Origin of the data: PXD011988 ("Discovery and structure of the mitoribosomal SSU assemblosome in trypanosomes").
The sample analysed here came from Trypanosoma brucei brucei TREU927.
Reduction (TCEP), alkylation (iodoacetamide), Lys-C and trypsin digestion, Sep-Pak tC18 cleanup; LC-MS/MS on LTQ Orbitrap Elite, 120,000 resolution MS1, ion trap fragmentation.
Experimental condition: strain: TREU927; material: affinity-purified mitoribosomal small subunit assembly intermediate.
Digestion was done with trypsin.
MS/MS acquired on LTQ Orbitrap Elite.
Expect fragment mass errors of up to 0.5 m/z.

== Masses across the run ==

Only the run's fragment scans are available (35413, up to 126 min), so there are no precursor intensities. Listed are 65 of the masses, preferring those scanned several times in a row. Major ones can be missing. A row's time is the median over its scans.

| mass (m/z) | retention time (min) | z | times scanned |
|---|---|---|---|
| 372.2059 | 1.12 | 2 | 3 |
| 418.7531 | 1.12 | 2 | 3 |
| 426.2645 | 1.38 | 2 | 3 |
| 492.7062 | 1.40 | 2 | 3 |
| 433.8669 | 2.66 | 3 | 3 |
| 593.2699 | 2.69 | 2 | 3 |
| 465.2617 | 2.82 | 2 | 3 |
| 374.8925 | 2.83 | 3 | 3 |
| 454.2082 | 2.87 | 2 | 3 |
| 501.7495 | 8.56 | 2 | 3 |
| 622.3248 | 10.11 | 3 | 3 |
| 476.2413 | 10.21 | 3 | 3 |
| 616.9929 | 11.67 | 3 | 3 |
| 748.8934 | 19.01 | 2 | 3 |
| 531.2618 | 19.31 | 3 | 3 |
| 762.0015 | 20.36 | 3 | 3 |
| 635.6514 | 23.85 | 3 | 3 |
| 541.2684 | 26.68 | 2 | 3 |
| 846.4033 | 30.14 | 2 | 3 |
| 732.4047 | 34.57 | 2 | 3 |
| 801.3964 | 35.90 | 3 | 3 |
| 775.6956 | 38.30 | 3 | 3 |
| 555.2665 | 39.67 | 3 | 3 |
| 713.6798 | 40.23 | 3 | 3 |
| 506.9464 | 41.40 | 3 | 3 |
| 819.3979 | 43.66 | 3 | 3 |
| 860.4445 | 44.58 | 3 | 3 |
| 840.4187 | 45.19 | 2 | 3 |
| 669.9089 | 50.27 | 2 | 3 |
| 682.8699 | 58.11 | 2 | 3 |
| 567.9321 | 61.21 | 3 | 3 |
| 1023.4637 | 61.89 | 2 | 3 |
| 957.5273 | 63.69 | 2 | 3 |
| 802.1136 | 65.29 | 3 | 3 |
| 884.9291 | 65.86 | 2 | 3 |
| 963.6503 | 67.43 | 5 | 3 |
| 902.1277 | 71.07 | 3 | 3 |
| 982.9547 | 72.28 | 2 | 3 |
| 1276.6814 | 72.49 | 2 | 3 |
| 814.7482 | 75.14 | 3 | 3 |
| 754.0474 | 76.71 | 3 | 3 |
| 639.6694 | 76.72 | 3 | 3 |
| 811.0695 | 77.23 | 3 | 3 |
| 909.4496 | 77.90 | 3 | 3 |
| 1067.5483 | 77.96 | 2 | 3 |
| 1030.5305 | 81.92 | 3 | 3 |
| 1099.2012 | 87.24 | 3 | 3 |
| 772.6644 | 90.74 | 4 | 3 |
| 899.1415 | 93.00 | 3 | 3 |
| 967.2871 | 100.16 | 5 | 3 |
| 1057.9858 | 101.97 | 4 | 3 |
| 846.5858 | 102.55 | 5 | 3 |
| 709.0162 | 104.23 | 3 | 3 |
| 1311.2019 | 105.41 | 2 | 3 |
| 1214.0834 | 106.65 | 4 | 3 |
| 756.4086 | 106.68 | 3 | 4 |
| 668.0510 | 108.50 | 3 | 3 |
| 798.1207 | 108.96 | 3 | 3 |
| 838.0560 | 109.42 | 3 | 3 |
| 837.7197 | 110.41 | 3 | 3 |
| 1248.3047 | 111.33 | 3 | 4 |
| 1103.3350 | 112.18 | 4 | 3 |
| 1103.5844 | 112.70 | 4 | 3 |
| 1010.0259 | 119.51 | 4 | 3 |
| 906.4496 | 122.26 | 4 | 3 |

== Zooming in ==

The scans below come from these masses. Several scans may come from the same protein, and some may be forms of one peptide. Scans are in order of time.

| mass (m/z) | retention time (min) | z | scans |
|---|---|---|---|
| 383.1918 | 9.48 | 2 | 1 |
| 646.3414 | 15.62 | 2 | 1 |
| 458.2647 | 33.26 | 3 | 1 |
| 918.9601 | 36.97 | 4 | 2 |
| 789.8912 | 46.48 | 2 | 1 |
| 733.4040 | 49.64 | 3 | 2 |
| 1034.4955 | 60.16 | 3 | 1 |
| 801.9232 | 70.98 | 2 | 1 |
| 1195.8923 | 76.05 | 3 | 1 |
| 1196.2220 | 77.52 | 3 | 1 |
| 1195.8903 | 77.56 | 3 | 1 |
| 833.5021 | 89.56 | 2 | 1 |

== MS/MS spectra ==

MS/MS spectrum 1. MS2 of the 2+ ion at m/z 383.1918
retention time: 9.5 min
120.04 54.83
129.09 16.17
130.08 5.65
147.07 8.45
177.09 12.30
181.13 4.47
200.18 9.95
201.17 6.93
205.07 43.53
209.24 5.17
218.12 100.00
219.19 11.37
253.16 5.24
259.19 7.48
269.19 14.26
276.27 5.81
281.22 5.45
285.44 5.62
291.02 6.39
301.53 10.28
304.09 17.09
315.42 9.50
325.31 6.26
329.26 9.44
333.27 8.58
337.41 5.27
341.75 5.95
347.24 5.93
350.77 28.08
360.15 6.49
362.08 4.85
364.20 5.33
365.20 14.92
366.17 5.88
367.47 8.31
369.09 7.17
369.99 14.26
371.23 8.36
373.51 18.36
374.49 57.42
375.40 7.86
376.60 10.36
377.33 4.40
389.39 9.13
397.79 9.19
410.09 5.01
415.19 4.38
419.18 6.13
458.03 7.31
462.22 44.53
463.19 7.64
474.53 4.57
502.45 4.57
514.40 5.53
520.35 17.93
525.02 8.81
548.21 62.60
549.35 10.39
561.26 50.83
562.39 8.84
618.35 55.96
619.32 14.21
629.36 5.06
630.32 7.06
Candidates, best first:
1. FGVEDAK (confidence 0.99)
Ion assignments:
  129.09 y1-H2O
  147.07 y1
  177.09 a2
  200.18 y2-H2O
  205.07 b2
  218.12 y2
  304.09 b3
  333.27 y3
  374.49 prec-H2O^2
  415.19 b4-H2O
  462.22 y4
  463.19 y4 isotope
  548.21 b5
  549.35 b5 isotope
  561.26 y5
  562.39 y5 isotope
  618.35 y6

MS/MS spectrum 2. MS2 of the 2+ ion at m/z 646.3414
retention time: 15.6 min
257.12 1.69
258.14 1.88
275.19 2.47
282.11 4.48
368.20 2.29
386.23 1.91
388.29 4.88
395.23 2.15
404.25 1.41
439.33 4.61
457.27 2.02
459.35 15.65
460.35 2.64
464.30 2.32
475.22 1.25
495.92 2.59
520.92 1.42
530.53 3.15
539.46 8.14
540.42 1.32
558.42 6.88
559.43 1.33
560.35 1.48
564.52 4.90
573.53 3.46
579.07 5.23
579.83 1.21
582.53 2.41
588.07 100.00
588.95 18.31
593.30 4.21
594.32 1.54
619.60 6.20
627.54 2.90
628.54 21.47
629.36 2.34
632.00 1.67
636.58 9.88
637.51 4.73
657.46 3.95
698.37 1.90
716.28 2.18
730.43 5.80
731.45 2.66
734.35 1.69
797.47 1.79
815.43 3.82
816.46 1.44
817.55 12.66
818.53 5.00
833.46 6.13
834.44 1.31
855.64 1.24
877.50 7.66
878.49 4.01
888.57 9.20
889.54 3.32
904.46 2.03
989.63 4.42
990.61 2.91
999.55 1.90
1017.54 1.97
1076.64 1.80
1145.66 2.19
Candidates, best first:
1. AGSSTAC[Carbamidomethyl]VVALQK (confidence 0.90)
Ion assignments:
  388.29 y3
  457.27 b6-H2O
  459.35 y4
  460.35 y4 isotope
  558.42 y5
  559.43 y5 isotope
  582.53 y11^2
  657.46 y6
  716.28 b8-H2O
  734.35 b8
  815.43 b9-H2O
  816.46 b9-H2O isotope
  817.55 y7
  818.53 y7 isotope
  833.46 b9
  834.44 b9 isotope
  888.57 y8
  889.54 y8 isotope
  904.46 b10
  989.63 y9
  990.61 y9 isotope
  1017.54 b11

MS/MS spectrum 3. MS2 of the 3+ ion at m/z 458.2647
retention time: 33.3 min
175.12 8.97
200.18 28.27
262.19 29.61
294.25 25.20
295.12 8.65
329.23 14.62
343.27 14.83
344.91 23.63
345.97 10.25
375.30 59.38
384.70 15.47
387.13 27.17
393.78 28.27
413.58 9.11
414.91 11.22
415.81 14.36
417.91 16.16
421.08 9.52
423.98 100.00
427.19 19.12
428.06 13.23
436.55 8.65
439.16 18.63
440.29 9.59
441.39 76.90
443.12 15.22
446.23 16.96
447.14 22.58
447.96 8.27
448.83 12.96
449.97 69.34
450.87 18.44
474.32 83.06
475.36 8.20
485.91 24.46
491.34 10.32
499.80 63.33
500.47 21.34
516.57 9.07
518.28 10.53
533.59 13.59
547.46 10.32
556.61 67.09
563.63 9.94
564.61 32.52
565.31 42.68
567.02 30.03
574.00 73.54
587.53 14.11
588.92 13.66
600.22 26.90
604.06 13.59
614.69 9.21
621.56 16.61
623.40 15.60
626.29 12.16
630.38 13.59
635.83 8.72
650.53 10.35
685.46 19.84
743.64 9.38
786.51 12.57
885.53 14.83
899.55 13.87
Candidates, best first:
1. GGKVDDITLVLSR (confidence 0.99)
Ion assignments:
  175.12 y1
  262.19 y2
  343.27 b7^2
  344.91 y6^2
  375.30 y3
  393.78 b8^2
  441.39 b9-H2O^2
  449.97 y8-H2O^2 or b9^2
  474.32 y4
  475.36 y4 isotope
  499.80 b10^2
  516.57 y9^2
  556.61 b11^2
  587.53 y5
  600.22 b12^2
  685.46 b7
  786.51 b8
  899.55 b9

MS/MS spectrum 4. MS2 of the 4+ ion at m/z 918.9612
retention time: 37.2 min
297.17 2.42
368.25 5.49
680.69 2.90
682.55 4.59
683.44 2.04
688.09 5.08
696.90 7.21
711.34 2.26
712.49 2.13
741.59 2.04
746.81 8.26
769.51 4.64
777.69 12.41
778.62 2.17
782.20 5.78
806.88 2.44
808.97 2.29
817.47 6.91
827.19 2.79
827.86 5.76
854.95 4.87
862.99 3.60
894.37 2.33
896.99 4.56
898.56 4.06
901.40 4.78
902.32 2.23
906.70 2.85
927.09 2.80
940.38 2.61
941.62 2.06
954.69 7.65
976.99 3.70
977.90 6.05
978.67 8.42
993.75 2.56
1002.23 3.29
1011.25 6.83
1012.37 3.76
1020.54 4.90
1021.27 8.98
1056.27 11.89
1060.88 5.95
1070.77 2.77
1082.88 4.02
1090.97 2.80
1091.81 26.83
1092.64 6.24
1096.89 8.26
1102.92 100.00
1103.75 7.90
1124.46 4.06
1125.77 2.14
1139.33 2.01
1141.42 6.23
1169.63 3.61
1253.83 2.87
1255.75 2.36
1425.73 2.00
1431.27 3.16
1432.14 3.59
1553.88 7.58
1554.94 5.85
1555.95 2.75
Candidates, best first: none found

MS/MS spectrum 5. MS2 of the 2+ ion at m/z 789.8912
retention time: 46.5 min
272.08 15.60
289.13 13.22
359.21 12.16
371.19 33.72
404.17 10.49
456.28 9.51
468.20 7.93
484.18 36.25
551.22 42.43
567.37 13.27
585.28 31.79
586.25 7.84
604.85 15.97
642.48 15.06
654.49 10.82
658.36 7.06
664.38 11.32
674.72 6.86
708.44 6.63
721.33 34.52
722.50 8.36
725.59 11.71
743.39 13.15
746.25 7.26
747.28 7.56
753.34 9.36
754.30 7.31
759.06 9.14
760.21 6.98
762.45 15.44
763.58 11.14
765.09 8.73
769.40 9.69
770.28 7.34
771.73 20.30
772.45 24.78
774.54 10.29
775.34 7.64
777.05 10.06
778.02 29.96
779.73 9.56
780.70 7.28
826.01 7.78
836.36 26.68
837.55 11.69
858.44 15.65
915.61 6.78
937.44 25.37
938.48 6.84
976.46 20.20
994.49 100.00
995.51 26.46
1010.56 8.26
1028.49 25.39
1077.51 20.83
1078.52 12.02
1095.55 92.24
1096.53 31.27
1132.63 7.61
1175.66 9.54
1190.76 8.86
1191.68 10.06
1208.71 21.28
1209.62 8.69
Candidates, best first:
1. GDVVITGTDGLFDNR (confidence 0.99)
Ion assignments:
  272.08 b3
  289.13 y2
  371.19 b4
  404.17 y3
  456.28 a5
  484.18 b5
  551.22 y4
  567.37 b6-H2O
  585.28 b6
  586.25 b6 isotope
  604.85 y11^2
  654.49 y12^2
  664.38 y5
  721.33 y6
  722.50 y6 isotope
  743.39 b8
  836.36 y7
  837.55 y7 isotope
  858.44 b9
  915.61 b10
  937.44 y8
  938.48 y8 isotope
  976.46 y9-H2O
  994.49 y9
  995.51 y9 isotope
  1010.56 b11-H2O
  1028.49 b11
  1077.51 y10-H2O
  1078.52 y10-H2O isotope
  1095.55 y10
  1096.53 y10 isotope
  1175.66 b12
  1208.71 y11
  1209.62 y11 isotope

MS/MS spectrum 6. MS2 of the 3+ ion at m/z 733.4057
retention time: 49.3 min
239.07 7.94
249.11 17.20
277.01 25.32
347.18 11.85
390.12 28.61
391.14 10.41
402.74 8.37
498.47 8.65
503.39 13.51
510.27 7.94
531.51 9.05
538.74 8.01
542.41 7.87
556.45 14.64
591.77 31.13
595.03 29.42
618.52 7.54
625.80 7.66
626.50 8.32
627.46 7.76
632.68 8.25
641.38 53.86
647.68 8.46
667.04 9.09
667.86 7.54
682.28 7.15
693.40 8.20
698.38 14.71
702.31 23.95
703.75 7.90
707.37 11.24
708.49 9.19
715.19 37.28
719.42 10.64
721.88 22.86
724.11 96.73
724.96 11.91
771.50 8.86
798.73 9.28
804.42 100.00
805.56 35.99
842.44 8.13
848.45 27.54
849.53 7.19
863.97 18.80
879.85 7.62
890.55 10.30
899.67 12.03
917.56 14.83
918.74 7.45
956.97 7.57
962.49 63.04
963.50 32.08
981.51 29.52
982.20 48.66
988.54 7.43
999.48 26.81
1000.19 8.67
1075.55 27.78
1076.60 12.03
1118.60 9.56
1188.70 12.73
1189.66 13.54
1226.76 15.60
Candidates, best first:
1. VHGFNAPFQLAVLPPHLQGR (confidence 0.90)
Ion assignments:
  402.74 y7^2
  556.45 b10^2
  591.77 b11^2
  626.50 b6
  641.38 b12^2
  698.38 b13^2
  707.37 y6
  804.42 y7
  805.56 y7 isotope
  842.44 a8
  879.85 y16^2
  917.56 y8
  918.74 y8 isotope
  981.51 y18^2 or b9-NH3
  999.48 y9-NH3

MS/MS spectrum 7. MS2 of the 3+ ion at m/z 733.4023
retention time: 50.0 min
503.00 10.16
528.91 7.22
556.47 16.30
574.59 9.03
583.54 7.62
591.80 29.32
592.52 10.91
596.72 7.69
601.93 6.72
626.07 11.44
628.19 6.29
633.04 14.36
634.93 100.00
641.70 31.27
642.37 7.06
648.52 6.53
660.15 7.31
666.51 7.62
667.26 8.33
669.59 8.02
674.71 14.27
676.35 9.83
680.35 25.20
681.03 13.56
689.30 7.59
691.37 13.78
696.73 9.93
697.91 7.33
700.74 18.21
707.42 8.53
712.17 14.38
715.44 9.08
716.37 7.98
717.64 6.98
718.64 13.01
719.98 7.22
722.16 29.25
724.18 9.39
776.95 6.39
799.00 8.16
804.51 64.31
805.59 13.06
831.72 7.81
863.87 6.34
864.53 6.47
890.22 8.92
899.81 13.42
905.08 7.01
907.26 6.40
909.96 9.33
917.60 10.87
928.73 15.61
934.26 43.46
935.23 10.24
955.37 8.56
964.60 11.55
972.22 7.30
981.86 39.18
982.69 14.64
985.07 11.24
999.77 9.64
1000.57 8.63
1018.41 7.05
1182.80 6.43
Same precursor as scan 6. Shared peaks include that scan's b10^2, b11^2, b12^2, y6, y7 and y8.
Candidates, best first:
1. VHGFNAPFQLAVLPPHLQGR (confidence 0.90)
Ion assignments:
  556.47 b10^2
  591.80 b11^2
  641.70 b12^2
  700.74 y19^3
  707.42 y6
  804.51 y7
  805.59 y7 isotope
  917.60 y8
  981.86 y18^2
  1182.80 b11

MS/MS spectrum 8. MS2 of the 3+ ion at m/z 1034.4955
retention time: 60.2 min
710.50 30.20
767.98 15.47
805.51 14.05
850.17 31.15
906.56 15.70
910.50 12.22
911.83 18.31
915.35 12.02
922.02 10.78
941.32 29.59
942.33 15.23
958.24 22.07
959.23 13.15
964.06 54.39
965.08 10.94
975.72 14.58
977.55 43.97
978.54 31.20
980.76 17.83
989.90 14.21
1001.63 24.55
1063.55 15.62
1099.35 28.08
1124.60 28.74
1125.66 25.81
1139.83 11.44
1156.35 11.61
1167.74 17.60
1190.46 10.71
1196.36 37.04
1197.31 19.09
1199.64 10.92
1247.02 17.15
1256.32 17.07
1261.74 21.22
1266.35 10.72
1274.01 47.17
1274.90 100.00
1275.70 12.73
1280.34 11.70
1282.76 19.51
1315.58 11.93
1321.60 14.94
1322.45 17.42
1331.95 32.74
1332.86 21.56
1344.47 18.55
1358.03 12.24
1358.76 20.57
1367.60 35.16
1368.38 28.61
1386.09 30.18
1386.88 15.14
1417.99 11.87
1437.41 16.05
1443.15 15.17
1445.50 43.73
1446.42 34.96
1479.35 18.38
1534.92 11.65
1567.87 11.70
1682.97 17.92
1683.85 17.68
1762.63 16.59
Candidates, best first:
1. VIGVADGVGGWRDEGVDASHFANSLMENAK (confidence 0.99)
Ion assignments:
  710.50 y13^2
  767.98 y14^2
  850.17 y24^3
  906.56 y8
  910.50 y17^2
  964.06 y28^3
  977.55 y9
  978.54 y9 isotope
  980.76 b20-H2O^2
  989.90 b20^2
  1124.60 y10
  1125.66 y10 isotope
  1167.74 b12 or y21^2
  1196.36 y22^2
  1261.74 y11
  1274.01 y24^2
  1282.76 b13
  1321.60 b26^2
  1331.95 y25^2
  1367.60 y26^2
  1386.09 b27^2
  1443.15 b28^2
  1445.50 y28^2
  1534.92 y14
  1567.87 b16
  1682.97 b17
  1683.85 b17 isotope

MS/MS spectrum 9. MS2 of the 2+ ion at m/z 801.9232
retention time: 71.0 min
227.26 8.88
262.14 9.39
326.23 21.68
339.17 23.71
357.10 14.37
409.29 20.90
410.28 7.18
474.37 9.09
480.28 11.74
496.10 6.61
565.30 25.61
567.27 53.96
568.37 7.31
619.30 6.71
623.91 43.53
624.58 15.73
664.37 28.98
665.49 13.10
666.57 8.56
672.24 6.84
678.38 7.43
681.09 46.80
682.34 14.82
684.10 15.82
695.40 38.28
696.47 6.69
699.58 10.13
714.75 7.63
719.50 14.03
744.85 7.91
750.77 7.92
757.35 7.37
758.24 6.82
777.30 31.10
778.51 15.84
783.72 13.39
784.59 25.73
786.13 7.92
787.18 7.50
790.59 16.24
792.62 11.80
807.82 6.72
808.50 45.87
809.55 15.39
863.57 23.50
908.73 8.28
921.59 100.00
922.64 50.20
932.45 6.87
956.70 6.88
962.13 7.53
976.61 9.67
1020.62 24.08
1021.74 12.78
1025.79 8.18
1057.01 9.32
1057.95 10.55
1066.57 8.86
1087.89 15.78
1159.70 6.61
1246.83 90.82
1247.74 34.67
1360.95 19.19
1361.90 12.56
Candidates, best first:
1. ELNPEVILQSAFDK (confidence 0.99)
Ion assignments:
  262.14 y2
  339.17 b3-H2O
  409.29 y3
  410.28 y3 isotope
  480.28 y4
  565.30 b5-H2O
  567.27 y5
  568.37 y5 isotope
  623.91 y11^2
  664.37 b6-H2O
  665.49 b6-H2O isotope
  678.38 y6-NH3
  681.09 y12^2
  682.34 b6
  695.40 y6
  696.47 y6 isotope
  808.50 y7
  809.55 y7 isotope
  921.59 y8
  922.64 y8 isotope
  1020.62 y9
  1021.74 y9 isotope
  1246.83 y11
  1247.74 y11 isotope

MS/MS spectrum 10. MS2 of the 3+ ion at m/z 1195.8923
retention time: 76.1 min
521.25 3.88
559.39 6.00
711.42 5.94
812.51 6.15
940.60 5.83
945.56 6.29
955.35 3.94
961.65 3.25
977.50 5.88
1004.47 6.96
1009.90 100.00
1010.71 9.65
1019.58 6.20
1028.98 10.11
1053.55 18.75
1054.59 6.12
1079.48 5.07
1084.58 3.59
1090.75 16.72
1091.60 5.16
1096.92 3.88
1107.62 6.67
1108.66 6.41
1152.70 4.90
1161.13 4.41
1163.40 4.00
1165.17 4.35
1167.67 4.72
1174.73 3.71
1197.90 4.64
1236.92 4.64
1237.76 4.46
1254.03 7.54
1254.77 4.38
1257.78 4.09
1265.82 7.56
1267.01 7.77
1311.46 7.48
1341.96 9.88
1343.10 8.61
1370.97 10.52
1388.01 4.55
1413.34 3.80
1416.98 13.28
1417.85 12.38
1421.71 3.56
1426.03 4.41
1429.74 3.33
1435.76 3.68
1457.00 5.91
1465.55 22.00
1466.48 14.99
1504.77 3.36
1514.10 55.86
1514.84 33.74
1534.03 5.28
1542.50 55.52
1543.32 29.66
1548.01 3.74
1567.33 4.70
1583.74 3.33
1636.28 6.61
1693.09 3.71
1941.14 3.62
Candidates, best first:
1. SLDWGPPPDDIPEEERDNEELVLQTWAFC[Carbamidomethyl]K (confidence 0.99)
Ion assignments:
  559.39 b5
  711.42 y5
  812.51 y6
  940.60 y7
  1009.90 y25^3
  1019.58 y16^2
  1028.98 y26^3
  1053.55 y8
  1054.59 y8 isotope
  1090.75 y27^3
  1265.82 y10
  1267.01 b22^2
  1311.46 y21^2
  1416.98 y23^2
  1465.55 y24^2
  1514.10 y25^2
  1542.50 y26^2

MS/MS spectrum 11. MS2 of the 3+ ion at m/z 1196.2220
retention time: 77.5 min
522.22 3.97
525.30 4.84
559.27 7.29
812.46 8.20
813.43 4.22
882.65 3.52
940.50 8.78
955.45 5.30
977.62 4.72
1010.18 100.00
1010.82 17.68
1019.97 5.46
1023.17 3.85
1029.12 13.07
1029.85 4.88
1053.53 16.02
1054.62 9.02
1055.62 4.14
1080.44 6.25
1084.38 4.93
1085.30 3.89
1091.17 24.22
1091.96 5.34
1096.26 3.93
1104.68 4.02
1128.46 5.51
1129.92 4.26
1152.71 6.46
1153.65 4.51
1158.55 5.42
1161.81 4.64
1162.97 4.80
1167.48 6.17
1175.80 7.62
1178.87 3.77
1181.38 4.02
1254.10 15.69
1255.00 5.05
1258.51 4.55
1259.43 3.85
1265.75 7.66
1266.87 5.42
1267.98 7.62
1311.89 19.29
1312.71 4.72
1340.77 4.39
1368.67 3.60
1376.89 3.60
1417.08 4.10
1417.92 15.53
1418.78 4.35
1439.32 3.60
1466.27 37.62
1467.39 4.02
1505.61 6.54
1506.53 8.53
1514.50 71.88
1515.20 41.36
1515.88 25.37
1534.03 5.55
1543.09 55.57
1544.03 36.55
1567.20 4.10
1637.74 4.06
Compared with scan 10, the neutral mass is about 0.99 Da heavier. The peaks in common include that scan's y8, y10, y16^2, y21^2, y25^2, y25^3, y26^3 and y27^3.
Candidates, best first:
1. SLDWGPPPDDIPEEERDN[Deamidated]EELVLQTWAFC[Carbamidomethyl]K (confidence 0.85)
Ion assignments:
  525.30 y4
  559.27 b5
  812.46 y6
  813.43 y6 isotope
  940.50 y7
  955.45 y15^2
  1010.18 y25^3
  1019.97 y16^2
  1029.12 y26^3
  1053.53 y8
  1054.62 y8 isotope
  1080.44 b10
  1091.17 y27^3
  1254.10 y20^2
  1265.75 y10
  1266.87 y10 isotope
  1311.89 y21^2
  1417.92 y23^2
  1466.27 y24^2
  1506.53 y25-NH3^2
  1514.50 y25^2
  1543.09 y26^2
  1567.20 b27^2

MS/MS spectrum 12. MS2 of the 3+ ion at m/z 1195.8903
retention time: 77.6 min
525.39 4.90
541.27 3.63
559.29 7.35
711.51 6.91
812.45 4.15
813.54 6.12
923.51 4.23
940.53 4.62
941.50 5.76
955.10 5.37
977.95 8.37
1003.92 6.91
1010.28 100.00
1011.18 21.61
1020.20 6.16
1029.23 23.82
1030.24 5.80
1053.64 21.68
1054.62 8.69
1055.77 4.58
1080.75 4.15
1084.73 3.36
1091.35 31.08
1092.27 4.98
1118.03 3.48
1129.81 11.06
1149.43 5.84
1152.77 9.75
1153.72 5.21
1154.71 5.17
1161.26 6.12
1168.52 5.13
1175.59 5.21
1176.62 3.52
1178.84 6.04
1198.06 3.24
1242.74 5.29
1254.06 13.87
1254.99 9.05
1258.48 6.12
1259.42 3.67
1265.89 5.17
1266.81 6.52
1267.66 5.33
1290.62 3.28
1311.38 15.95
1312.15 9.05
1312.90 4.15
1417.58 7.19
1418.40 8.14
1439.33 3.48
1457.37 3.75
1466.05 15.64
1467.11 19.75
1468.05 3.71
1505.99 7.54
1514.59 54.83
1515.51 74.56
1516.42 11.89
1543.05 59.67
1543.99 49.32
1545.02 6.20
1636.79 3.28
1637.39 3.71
Same precursor as scan 10, but 2 min later. Shared peaks include that scan's y6, y7, y8, y10, y21^2, y25^2, y25^3 and y26^3.
Candidates, best first:
1. SLDWGPPPDDIPEEERDNEELVLQTWAFC[Carbamidomethyl]K (confidence 0.99)
Ion assignments:
  525.39 y4
  559.29 b5
  711.51 y5
  812.45 y6
  923.51 y7-NH3
  940.53 y7
  955.10 y15^2
  977.95 y24^3
  1010.28 y25^3
  1029.23 y26^3
  1053.64 y8
  1054.62 y8 isotope
  1080.75 b10
  1152.77 y9
  1153.72 y9 isotope
  1175.59 b11-H2O
  1176.62 b11-H2O isotope
  1254.06 y20^2
  1265.89 y10
  1290.62 b12
  1311.38 y21^2
  1466.05 y24^2
  1514.59 y25^2
  1543.05 y26^2

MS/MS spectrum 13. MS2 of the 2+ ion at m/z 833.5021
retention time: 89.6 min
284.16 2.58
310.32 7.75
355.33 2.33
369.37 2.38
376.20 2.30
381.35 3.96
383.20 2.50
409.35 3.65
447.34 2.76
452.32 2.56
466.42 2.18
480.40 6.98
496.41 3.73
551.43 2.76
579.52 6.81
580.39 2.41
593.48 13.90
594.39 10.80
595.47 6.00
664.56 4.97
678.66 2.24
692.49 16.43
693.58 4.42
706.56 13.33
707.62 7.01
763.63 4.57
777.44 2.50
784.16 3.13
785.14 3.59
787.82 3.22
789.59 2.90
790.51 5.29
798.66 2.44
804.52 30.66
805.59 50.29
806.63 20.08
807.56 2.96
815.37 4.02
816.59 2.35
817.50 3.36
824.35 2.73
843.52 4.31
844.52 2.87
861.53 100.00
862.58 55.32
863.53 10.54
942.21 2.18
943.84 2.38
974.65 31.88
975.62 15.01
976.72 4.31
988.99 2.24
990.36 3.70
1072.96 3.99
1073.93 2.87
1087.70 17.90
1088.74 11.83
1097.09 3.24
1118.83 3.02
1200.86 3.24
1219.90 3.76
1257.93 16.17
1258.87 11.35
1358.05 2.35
Candidates, best first:
1. VPLVGLLLGPIFANDK (confidence 0.99)
Ion assignments:
  310.32 b3
  376.20 y3
  381.35 a4
  409.35 b4
  447.34 y4
  466.42 b5
  551.43 a6
  579.52 b6
  580.39 b6 isotope
  594.39 y5
  664.56 a7
  692.49 b7
  693.58 b7 isotope
  784.16 y15^2
  804.52 y7
  805.59 b8
  806.63 b8 isotope
  843.52 y8-H2O
  861.53 y8
  974.65 y9
  975.62 y9 isotope
  1087.70 y10
  1088.74 y10 isotope
  1200.86 y11
  1219.90 b12
  1257.93 y12
  1258.87 y12 isotope

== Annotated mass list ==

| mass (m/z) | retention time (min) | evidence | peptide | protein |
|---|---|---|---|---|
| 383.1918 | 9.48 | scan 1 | FGVEDAK | Protein phosphatase (Q57Z96) |
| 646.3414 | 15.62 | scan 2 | AGSSTAC[Carbamidomethyl]VVALQK | Protein phosphatase (Q57Z96) |
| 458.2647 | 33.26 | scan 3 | GGKVDDITLVLSR | Protein phosphatase (Q57Z96) |
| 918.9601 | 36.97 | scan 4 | unknown | - |
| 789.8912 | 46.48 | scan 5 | GDVVITGTDGLFDNR | Protein phosphatase (Q57Z96) |
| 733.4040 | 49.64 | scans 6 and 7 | VHGFNAPFQLAVLPPHLQGR | Protein phosphatase (Q57Z96) |
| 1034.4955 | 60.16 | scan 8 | VIGVADGVGGWRDEGVDASHFANSLMENAK | Protein phosphatase (Q57Z96) |
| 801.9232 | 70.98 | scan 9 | ELNPEVILQSAFDK | Protein phosphatase (Q57Z96) |
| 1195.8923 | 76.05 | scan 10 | SLDWGPPPDDIPEEERDNEELVLQTWAFC[Carbamidomethyl]K | Protein phosphatase (Q57Z96) |
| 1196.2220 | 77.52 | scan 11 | SLDWGPPPDDIPEEERDN[Deamidated]EELVLQTWAFC[Carbamidomethyl]K | Protein phosphatase (Q57Z96) |
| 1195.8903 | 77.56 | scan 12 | SLDWGPPPDDIPEEERDNEELVLQTWAFC[Carbamidomethyl]K | Protein phosphatase (Q57Z96) |
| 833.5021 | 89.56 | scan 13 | VPLVGLLLGPIFANDK | Protein phosphatase (Q57Z96) |

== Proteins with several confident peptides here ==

- Scans 1, 2, 3, 5, 6, 7, 8, 9, 10, 11, 12 and 13: 9 peptides of Protein phosphatase (Tb03.30P12.1240, Q57Z96). These scans cover residues 20-49, 97-126, 135-148, 157-169, 203-222, 241-255, 278-293 and 330-349 of its 362 residues.